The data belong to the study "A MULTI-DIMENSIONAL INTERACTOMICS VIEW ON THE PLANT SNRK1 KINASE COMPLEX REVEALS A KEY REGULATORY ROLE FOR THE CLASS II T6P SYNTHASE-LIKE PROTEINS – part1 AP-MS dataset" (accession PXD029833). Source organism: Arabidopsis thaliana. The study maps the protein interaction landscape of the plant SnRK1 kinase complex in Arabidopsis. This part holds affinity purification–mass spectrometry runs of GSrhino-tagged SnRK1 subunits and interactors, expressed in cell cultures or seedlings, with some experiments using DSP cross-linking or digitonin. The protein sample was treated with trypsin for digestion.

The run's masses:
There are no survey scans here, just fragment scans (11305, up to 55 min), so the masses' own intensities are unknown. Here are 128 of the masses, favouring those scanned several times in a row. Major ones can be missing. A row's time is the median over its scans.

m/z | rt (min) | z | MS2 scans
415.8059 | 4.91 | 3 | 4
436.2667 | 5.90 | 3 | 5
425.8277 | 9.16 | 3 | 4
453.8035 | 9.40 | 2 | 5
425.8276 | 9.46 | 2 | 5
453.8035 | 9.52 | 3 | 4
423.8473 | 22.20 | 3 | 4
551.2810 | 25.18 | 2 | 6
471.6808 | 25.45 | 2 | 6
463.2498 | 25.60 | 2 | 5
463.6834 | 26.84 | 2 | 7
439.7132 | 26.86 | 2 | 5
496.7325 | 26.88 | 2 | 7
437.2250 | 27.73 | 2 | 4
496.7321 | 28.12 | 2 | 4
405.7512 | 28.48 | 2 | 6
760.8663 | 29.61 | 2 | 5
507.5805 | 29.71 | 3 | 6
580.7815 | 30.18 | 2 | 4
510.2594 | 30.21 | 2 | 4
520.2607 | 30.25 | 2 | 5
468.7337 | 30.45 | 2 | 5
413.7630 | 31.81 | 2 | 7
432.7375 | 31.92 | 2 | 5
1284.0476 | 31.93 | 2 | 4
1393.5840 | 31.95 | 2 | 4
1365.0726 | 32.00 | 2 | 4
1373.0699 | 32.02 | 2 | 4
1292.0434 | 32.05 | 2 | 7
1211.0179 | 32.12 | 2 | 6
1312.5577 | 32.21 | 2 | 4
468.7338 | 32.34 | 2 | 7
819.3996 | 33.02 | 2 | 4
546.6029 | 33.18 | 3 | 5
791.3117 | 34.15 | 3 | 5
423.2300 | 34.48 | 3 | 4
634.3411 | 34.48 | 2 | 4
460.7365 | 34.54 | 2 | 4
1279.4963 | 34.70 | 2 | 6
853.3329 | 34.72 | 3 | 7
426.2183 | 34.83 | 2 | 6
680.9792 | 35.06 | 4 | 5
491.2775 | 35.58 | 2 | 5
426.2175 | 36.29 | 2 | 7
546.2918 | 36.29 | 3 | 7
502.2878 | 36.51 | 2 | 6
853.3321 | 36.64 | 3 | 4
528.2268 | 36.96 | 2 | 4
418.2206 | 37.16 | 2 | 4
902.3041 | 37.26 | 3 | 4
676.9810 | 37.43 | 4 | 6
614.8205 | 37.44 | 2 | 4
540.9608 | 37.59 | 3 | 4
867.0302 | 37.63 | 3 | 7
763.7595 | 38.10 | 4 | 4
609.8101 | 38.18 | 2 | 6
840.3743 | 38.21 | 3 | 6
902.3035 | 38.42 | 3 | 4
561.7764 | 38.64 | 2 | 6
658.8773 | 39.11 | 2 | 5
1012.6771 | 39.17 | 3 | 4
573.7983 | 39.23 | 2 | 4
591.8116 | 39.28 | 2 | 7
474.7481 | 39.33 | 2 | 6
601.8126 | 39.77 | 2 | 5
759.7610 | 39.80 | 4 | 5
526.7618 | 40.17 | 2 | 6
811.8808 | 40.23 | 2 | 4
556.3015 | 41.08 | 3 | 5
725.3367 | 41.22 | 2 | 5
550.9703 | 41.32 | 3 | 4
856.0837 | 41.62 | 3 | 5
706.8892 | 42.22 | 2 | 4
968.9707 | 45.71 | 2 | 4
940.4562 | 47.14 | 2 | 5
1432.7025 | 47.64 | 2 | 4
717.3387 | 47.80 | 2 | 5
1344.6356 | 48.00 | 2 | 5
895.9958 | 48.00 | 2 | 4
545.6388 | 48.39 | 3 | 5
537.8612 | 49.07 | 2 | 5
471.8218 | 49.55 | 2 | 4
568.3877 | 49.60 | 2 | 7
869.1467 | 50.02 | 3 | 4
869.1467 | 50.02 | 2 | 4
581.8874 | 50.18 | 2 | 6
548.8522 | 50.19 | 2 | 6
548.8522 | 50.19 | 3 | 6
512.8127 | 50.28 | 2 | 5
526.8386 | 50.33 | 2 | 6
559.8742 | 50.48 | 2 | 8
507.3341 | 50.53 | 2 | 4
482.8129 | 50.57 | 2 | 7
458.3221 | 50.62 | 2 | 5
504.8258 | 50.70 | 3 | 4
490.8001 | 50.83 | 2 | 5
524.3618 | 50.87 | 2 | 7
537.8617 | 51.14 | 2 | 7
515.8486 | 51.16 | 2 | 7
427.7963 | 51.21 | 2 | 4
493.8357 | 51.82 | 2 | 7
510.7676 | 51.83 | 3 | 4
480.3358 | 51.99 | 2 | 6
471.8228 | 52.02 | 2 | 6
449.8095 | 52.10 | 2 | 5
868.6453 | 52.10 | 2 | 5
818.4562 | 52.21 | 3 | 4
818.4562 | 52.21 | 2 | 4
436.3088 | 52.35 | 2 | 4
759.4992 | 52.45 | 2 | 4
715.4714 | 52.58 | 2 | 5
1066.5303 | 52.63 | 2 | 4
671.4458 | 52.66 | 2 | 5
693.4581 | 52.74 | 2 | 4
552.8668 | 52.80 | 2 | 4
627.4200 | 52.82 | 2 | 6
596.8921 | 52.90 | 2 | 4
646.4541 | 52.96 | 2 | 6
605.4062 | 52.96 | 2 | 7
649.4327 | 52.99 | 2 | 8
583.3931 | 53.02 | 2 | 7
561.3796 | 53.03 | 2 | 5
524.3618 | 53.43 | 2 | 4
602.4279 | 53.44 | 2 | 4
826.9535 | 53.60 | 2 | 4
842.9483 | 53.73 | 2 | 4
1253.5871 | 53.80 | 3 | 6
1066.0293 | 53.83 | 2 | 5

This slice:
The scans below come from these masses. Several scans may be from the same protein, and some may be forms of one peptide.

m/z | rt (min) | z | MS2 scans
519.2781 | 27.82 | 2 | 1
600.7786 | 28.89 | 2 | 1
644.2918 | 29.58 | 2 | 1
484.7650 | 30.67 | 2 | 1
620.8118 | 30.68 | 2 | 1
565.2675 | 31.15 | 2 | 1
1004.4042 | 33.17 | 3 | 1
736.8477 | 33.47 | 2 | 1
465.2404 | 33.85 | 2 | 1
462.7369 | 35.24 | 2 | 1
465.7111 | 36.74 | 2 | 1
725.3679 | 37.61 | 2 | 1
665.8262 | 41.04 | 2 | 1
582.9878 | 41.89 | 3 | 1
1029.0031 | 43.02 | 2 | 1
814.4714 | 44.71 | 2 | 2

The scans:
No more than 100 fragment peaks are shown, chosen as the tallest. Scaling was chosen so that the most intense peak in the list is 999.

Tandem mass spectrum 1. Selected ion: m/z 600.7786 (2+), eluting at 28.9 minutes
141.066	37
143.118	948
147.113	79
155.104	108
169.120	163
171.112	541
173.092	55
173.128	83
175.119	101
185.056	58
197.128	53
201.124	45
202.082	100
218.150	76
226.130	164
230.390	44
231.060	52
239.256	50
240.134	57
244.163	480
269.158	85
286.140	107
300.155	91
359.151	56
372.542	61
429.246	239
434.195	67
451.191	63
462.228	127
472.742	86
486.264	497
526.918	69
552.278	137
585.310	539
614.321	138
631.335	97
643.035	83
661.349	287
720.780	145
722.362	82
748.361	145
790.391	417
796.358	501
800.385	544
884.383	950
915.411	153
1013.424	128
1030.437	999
Rank 1: GIDDGEQGPNAK 0.99
From: Pre-mRNA-processing factor 19 homolog 1 (PRP19A, Q94BR4)
Labelled peaks: 143.118 = a2; 147.113 = y1; 171.112 = b2; 201.124 = y2-NH3; 218.150 = y2; 231.060 = internal DD; 286.140 = b3; 429.246 = y4; 486.264 = y5; 614.321 = y6; 800.385 = y8; 915.411 = y9; 1013.424 = y10-NH3; 1030.437 = y10

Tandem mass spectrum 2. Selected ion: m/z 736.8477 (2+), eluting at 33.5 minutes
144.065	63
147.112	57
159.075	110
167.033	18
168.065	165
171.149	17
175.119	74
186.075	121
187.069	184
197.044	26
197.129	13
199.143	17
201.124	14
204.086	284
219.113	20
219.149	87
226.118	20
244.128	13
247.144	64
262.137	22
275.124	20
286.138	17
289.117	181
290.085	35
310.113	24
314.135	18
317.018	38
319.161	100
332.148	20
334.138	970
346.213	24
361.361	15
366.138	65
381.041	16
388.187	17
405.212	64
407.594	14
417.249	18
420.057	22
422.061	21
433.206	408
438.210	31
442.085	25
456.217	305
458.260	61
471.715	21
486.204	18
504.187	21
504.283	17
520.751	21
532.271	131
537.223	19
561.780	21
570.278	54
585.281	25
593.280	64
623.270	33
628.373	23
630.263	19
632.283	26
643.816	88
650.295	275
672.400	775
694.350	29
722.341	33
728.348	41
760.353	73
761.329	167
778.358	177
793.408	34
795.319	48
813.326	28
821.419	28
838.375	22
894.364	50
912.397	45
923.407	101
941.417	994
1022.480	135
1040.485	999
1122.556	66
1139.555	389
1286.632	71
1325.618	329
Rank 1: DAFVVYQGHHGDK 0.99
From: NADH dehydrogenase [ubiquinone] iron-sulfur protein 1, mitochondrial (EMB1467, Q9FGI6)
Labelled peaks: 147.112 = y1; 159.075 = a2; 171.149 = internal VV-CO; 187.069 = b2; 199.143 = internal VV; 219.113 = internal AF; 219.149 = internal FV-CO; 244.128 = y2-H2O; 247.144 = internal FV; 262.137 = y2; 275.124 = internal HH; 310.113 = internal HGD; 319.161 = y3; 334.138 = b3; 346.213 = internal FVV; 405.212 = a4; 417.249 = internal AFVV; 433.206 = b4; 438.210 = y4-H2O; 456.217 = y4; 486.204 = internal YQGH; 520.751 = y9²⁺; 532.271 = b5; 570.278 = y10²⁺; 593.280 = y5; 632.283 = y6-H2O; 643.816 = y11²⁺; 650.295 = y6; 760.353 = y7-H2O; 761.329 = y7-NH3; 778.358 = y7; 923.407 = y8-H2O; 941.417 = y8; 1022.480 = y9-H2O; 1040.485 = y9; 1139.555 = y10; 1286.632 = y11

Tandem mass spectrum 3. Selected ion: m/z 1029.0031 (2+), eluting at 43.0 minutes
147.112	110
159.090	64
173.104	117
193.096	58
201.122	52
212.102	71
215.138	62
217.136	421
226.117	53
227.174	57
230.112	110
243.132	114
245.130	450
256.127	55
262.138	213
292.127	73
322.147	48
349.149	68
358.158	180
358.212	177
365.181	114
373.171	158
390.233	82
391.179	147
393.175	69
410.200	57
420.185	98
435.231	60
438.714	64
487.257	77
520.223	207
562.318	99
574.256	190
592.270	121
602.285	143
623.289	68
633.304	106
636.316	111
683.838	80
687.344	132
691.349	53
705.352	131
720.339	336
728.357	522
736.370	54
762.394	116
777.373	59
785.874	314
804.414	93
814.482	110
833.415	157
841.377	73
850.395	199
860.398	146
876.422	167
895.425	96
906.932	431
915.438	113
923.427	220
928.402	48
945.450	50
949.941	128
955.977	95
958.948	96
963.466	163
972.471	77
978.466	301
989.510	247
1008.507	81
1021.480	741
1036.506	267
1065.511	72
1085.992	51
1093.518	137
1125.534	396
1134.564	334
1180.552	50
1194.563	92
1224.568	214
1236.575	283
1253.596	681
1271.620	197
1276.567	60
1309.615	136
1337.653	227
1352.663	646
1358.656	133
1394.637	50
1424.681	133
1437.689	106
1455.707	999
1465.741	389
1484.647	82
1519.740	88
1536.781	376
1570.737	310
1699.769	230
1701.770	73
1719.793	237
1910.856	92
Rank 1: MLLEDPSHIGMISLEEDK 0.65; MLLEDPSHLGMISLEEDK 0.30
From: Alkaline/neutral invertase CINV1 (CINV1, Q9LQF2) (or a close relative)
Labelled peaks for the first candidate: 147.112 = y1; 201.122 = internal IS; 215.138 = internal LE-CO; 217.136 = a2; 227.174 = internal LL; 243.132 = internal LE; 245.130 = b2; 262.138 = y2; 322.147 = internal PSH; 358.158 = internal LED; 358.212 = b3; 373.171 = y3-H2O; 391.179 = y3; 435.231 = internal PSHI; 487.257 = b4; 520.223 = y4; 602.285 = b5; 623.289 = internal PSHIGM; 633.304 = y5; 636.316 = y11²⁺; 720.339 = y6; 728.357 = y13²⁺; 785.874 = y14²⁺; 833.415 = y7; 841.377 = y15-H2O²⁺; 850.395 = y15²⁺; 895.425 = a8; 906.932 = y16²⁺; 923.427 = b8; 963.466 = y17²⁺; 1008.507 = a9; 1021.480 = y9; 1036.506 = b9; 1093.518 = b10; 1134.564 = y10; 1224.568 = b11; 1253.596 = y11-H2O; 1271.620 = y11; 1337.653 = b12; 1358.656 = y12; 1424.681 = b13; 1437.689 = y13-H2O; 1455.707 = y13; 1519.740 = b14-H2O; 1570.737 = y14; 1699.769 = y15; 1910.856 = b17

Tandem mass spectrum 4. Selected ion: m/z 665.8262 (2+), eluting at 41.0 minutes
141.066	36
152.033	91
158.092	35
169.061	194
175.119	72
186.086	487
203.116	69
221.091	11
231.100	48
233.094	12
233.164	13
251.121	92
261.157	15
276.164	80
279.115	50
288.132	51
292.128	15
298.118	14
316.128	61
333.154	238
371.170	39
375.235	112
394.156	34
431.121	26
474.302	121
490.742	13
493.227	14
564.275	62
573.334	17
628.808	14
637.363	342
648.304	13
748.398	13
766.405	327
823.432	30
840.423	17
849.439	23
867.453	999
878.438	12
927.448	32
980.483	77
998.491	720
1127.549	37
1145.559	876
Rank 1: GQFMTEYVVTR 0.99
From: Mitogen-activated protein kinase 2 (MPK2, Q39022) (or a close relative)
Labelled peaks: 158.092 = a2; 169.061 = b2-NH3; 175.119 = y1; 186.086 = b2; 233.094 = internal MT; 251.121 = internal FM-CO; 276.164 = y2; 279.115 = internal FM; 316.128 = b3-NH3; 333.154 = b3; 375.235 = y3; 394.156 = internal TEY; 474.302 = y4; 490.742 = y8-H2O²⁺; 493.227 = internal TEYV; 564.275 = y9-H2O²⁺; 637.363 = y5; 748.398 = y6-H2O; 766.405 = y6; 849.439 = y7-H2O; 867.453 = y7; 980.483 = y8-H2O; 998.491 = y8; 1127.549 = y9-H2O; 1145.559 = y9

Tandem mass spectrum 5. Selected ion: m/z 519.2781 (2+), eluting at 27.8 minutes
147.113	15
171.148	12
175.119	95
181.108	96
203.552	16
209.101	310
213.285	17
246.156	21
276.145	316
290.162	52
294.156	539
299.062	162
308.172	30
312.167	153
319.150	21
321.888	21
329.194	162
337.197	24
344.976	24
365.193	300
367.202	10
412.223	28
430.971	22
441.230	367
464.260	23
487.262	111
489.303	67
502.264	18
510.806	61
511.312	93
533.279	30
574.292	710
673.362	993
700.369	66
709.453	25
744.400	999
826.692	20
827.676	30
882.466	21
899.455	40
Rank 1: GVHAVSGTPGR 0.99
From: DEAD-box ATP-dependent RNA helicase 34 (RH34, Q9C8J1)
Labelled peaks: 175.119 = y1; 181.108 = internal HA-CO; 209.101 = internal HA; 294.156 = b3; 308.172 = internal VHA; 312.167 = y3-NH3; 329.194 = y3; 337.197 = a4; 365.193 = b4; 412.223 = y4-H2O; 441.230 = y9²⁺; 464.260 = b5; 487.262 = y5; 533.279 = b6-H2O; 574.292 = y6; 673.362 = y7; 744.400 = y8

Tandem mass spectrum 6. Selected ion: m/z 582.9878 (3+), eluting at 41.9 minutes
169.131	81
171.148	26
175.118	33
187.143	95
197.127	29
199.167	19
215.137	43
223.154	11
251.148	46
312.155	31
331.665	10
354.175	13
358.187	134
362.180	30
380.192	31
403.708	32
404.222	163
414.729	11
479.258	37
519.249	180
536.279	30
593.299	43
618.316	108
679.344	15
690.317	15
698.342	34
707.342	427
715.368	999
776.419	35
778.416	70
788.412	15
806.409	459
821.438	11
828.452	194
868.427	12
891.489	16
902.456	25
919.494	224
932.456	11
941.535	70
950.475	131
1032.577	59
Rank 1: HLEVGGNVLLPVDTAGR 0.99
From: Cleavage and polyadenylation specificity factor subunit 2 (CPSF100, Q9LKF9)
Labelled peaks: 169.131 = internal PV-CO; 175.118 = y1; 197.127 = internal PV; 223.154 = a2; 251.148 = b2; 312.155 = internal PVD; 354.175 = b7²⁺; 358.187 = y7²⁺; 362.180 = b3-H2O; 380.192 = b3; 403.708 = b8²⁺; 404.222 = y4; 414.729 = y8²⁺; 479.258 = b4; 519.249 = y5; 536.279 = b5; 593.299 = b6; 618.316 = y6; 679.344 = a7; 690.317 = b7-NH3; 698.342 = y7-NH3; 707.342 = b7; 715.368 = y7; 778.416 = a8; 806.409 = b8; 828.452 = y8; 919.494 = b9; 941.535 = y9; 1032.577 = b10

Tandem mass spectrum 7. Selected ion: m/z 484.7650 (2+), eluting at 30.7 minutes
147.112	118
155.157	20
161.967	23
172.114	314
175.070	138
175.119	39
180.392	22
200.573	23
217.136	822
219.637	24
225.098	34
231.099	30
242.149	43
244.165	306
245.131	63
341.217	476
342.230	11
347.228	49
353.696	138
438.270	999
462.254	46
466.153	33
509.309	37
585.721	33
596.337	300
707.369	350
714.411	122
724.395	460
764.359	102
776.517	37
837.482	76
Rank 1: MLQSAPPPK 0.99
From: Cleavage and polyadenylation specificity factor subunit 2 (CPSF100, Q9LKF9)
Labelled peaks: 147.112 = y1; 217.136 = a2; 219.637 = y4²⁺; 242.149 = internal LQ; 244.165 = y2; 245.131 = b2; 341.217 = y3; 353.696 = y7-H2O²⁺; 438.270 = y4; 509.309 = y5; 596.337 = y6; 707.369 = y7-NH3; 724.395 = y7; 837.482 = y8

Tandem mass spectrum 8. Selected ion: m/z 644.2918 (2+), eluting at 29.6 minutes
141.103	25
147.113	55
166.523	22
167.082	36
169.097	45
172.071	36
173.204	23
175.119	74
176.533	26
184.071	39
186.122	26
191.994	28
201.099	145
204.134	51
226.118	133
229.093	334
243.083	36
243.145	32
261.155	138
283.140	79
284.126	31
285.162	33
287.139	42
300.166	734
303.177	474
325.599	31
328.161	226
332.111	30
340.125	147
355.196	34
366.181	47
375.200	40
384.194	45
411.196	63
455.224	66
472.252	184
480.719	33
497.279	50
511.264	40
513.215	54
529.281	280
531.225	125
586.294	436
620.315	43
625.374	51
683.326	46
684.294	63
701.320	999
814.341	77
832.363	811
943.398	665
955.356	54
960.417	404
Rank 1: GGGGVQMN(deam)GGPNGGK 0.99
From: Heavy metal-associated isoprenylated plant protein 33 (HIPP33, F4JZL7)
Labelled peaks: 147.113 = y1; 172.071 = b3; 186.122 = y2-H2O; 201.099 = a4; 204.134 = y2; 229.093 = b4; 243.145 = y3-H2O; 261.155 = y3; 300.166 = a5; 328.161 = b5; 375.200 = y4; 455.224 = y5-NH3; 472.252 = y5; 586.294 = y7; 684.294 = y8-NH3; 701.320 = y8; 832.363 = y9; 943.398 = y10-NH3; 960.417 = y10

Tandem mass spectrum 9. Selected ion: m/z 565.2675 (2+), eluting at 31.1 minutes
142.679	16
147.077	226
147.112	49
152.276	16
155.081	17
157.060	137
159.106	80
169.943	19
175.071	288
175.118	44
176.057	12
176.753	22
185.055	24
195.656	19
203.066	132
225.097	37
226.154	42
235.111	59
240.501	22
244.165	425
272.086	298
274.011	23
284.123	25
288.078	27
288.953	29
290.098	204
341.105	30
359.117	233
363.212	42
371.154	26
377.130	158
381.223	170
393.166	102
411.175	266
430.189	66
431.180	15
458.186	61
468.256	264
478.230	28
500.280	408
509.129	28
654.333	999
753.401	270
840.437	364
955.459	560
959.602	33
Rank 1: SSDSVWSHPK 0.99
From: Protein ESSENTIAL FOR POTEXVIRUS ACCUMULATION 1 (EXA1, Q9FMM3)
Labelled peaks: 147.077 = a2; 147.112 = y1; 157.060 = b2-H2O; 175.071 = b2; 185.055 = internal SD-H2O; 203.066 = internal SD; 225.097 = internal SH; 226.154 = y2-H2O; 244.165 = y2; 272.086 = b3-H2O; 290.098 = b3; 359.117 = b4-H2O; 363.212 = y3-H2O; 377.130 = b4; 381.223 = y3; 393.166 = internal WSH-H2O; 411.175 = internal WSH; 458.186 = b5-H2O; 468.256 = y4; 478.230 = y8²⁺; 654.333 = y5; 753.401 = y6; 840.437 = y7; 955.459 = y8

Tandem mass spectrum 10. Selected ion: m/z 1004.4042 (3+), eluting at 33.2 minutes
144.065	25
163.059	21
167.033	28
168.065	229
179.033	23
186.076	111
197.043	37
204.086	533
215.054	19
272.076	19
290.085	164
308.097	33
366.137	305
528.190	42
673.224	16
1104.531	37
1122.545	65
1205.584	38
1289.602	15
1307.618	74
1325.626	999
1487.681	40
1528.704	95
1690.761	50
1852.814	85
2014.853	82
Rank 1: no reliable match

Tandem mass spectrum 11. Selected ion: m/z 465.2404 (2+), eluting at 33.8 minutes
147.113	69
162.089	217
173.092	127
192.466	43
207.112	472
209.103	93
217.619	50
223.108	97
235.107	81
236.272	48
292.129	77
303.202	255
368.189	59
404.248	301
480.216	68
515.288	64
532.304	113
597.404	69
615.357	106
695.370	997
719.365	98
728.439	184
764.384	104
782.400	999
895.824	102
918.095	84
Rank 1: FSYQTGVK 0.99
From: DEAD-box ATP-dependent RNA helicase 37 (RH37, Q84W89) (or a close relative)
Labelled peaks: 147.113 = y1; 207.112 = a2; 235.107 = b2; 292.129 = internal YQ; 303.202 = y3; 404.248 = y4; 532.304 = y5; 695.370 = y6; 764.384 = y7-H2O; 782.400 = y7

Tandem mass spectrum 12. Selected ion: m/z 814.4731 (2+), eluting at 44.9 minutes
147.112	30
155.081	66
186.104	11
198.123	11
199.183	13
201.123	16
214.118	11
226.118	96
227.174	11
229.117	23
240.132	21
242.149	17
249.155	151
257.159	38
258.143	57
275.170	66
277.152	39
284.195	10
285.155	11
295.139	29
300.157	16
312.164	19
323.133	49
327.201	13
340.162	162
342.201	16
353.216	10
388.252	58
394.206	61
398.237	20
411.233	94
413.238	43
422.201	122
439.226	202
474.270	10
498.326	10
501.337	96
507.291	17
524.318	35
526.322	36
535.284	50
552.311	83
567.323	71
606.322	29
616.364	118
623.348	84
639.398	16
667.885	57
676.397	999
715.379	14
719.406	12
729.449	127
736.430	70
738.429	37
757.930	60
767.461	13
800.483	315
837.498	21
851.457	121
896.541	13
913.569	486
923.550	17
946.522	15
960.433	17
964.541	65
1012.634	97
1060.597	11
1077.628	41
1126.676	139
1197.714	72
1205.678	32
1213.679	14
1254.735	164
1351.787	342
Rank 1: LYPGANVLAIDLLQK 0.99
From: Mitogen-activated protein kinase 2 (MPK2, Q39022)
Labelled peaks: 147.112 = y1; 155.081 = internal PG; 201.123 = internal ID-CO; 214.118 = internal NV; 226.118 = internal PGA; 227.174 = internal LL; 229.117 = internal ID; 242.149 = internal LQ; 249.155 = a2; 257.159 = y2-H2O; 258.143 = y2-NH3; 275.170 = y2; 277.152 = b2; 284.195 = internal VLA; 285.155 = internal ANV; 327.201 = internal NVL; 340.162 = internal PGAN; 342.201 = internal IDL; 388.252 = y3; 398.237 = internal ANVL; 413.238 = internal LAID; 439.226 = internal PGANV; 501.337 = y4; 552.311 = internal PGANVL; 616.364 = y5; 667.885 = y13-NH3²⁺; 676.397 = y13²⁺; 715.379 = b7; 729.449 = y6; 757.930 = y14²⁺; 800.483 = y7; 896.541 = y8-NH3; 913.569 = y8; 1012.634 = y9; 1126.676 = y10; 1197.714 = y11; 1254.735 = y12; 1351.787 = y13

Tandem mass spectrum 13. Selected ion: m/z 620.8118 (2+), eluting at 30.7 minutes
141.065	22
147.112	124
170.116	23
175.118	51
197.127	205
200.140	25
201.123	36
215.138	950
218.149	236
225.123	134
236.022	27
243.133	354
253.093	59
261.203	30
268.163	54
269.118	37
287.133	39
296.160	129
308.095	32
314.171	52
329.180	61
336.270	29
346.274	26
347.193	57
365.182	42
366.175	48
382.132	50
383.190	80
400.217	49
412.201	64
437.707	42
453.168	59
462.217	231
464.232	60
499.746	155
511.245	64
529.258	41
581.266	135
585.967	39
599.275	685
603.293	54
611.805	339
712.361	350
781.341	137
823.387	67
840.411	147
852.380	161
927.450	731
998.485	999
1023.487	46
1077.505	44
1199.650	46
Rank 1: ELASQIHDEAK 0.99
From: DEAD-box ATP-dependent RNA helicase 37 (RH37, Q84W89)
Labelled peaks: 147.112 = y1; 200.140 = y2-H2O; 201.123 = y2-NH3; 215.138 = a2; 218.149 = y2; 225.123 = b2-H2O; 243.133 = b2; 253.093 = internal HD; 287.133 = internal ASQ; 296.160 = b3-H2O; 314.171 = b3; 329.180 = y3-H2O; 347.193 = y3; 366.175 = internal IHD; 382.132 = internal HDE; 383.190 = b4-H2O; 400.217 = internal LASQ; 412.201 = y7-NH3²⁺; 453.168 = internal HDEA; 462.217 = y4; 464.232 = y8²⁺; 499.746 = y9²⁺; 511.245 = b5-H2O; 529.258 = b5; 581.266 = y5-H2O; 599.275 = y5; 611.805 = precursor-H2O²⁺; 712.361 = y6; 823.387 = y7-NH3; 840.411 = y7; 927.450 = y8; 998.485 = y9

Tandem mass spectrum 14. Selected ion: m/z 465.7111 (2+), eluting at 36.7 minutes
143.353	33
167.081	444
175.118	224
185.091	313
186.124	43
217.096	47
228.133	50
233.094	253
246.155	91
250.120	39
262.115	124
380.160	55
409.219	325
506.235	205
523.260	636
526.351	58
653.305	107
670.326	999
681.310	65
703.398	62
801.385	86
Rank 1: EMFNYAR 0.99
From: 26S proteasome regulatory subunit S10B homolog B (RPT4B, Q9MAK9) (or a close relative)
Labelled peaks: 175.118 = y1; 233.094 = a2; 246.155 = y2; 380.160 = a3; 409.219 = y3; 506.235 = y4-NH3; 523.260 = y4; 653.305 = y5-NH3; 670.326 = y5

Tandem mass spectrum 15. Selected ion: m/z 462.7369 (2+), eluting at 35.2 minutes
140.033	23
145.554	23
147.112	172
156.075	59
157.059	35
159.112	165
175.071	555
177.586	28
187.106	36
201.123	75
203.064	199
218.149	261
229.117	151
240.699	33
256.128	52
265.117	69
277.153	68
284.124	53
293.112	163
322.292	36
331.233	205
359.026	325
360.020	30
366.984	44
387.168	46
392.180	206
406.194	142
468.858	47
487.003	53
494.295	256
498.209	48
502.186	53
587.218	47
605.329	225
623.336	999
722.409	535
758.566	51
Rank 1: DSVEYLAK 0.99
From: Probable desiccation-related protein LEA14 (LEA14, O03983)
Labelled peaks: 147.112 = y1; 159.112 = internal SV-CO; 175.071 = a2; 187.106 = internal SV; 201.123 = y2-NH3; 203.064 = b2; 218.149 = y2; 229.117 = internal VE; 265.117 = internal EY-CO; 277.153 = internal YL; 284.124 = b3-H2O; 293.112 = internal EY; 331.233 = y3; 392.180 = internal VEY; 406.194 = internal EYL; 494.295 = y4; 605.329 = y5-H2O; 623.336 = y5; 722.409 = y6

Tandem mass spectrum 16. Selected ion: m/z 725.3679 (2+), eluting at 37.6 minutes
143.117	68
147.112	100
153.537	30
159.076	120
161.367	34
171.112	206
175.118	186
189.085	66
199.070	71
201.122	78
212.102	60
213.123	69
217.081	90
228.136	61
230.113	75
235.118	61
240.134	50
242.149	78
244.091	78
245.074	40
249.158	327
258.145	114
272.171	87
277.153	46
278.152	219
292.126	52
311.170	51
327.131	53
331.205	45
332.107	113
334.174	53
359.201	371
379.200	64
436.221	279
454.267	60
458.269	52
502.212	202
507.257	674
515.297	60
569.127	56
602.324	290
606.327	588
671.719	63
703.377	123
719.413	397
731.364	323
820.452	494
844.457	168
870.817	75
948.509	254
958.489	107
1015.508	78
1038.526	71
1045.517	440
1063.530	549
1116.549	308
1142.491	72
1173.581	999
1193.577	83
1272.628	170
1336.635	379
Rank 1: LGSEDQTIVAGTMK 0.99
From: Probable diphthine methyl ester synthase (At4g31790, O81769)
Labelled peaks: 143.117 = a2; 147.112 = y1; 159.076 = internal GT; 171.112 = b2; 189.085 = internal SE-CO; 199.070 = internal SE-H2O; 212.102 = internal QT-H2O; 217.081 = internal SE; 228.136 = internal VAG; 230.113 = internal QT; 240.134 = b3-H2O; 244.091 = internal DQ; 245.074 = internal ED; 258.145 = b3; 278.152 = y2; 332.107 = internal SED; 379.200 = y3; 436.221 = y4; 502.212 = b5; 507.257 = y5; 606.327 = y6; 719.413 = y7; 820.452 = y8; 948.509 = y9; 1045.517 = y10-H2O; 1063.530 = y10; 1336.635 = y13

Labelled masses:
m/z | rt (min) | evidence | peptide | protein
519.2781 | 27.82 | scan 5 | GVHAVSGTPGR | RH34
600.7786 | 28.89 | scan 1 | GIDDGEQGPNAK | PRP19A
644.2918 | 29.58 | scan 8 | GGGGVQMN(deam)GGPNGGK | HIPP33
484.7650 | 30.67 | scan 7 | MLQSAPPPK | CPSF100
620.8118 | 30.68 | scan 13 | ELASQIHDEAK | RH37
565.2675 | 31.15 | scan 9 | SSDSVWSHPK | EXA1
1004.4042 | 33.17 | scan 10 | unknown | -
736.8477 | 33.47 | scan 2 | DAFVVYQGHHGDK | EMB1467
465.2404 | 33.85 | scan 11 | FSYQTGVK | RH37 (or a close relative)
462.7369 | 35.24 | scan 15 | DSVEYLAK | LEA14
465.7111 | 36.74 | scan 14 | EMFNYAR | RPT4B (or a close relative)
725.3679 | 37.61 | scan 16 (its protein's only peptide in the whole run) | LGSEDQTIVAGTMK | At4g31790 (rests on one peptide)
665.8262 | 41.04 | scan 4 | GQFMTEYVVTR | MPK2 (or a close relative)
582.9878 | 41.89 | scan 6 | HLEVGGNVLLPVDTAGR | CPSF100
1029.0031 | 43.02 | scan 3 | MLLEDPSHIGMISLEEDK (I or L uncertain) | CINV1 (or a close relative)
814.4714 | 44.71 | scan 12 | LYPGANVLAIDLLQK | MPK2

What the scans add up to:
- Scans 4 and 12: 2 peptides of Mitogen-activated protein kinase 2 (MPK2, Q39022). These scans cover residues 187-197 and 284-298 of its 376 residues. 1 of the peptides could also come from a close relative.
- Scans 6 and 7: 2 peptides of Cleavage and polyadenylation specificity factor subunit 2 (CPSF100, Q9LKF9). These scans cover residues 226-242 and 365-373 of its 739 residues.
- Scans 11 and 13: 2 peptides of DEAD-box ATP-dependent RNA helicase 37 (RH37, Q84W89). These scans cover residues 248-258 and 260-267 of its 633 residues. 1 of the peptides could also come from a close relative.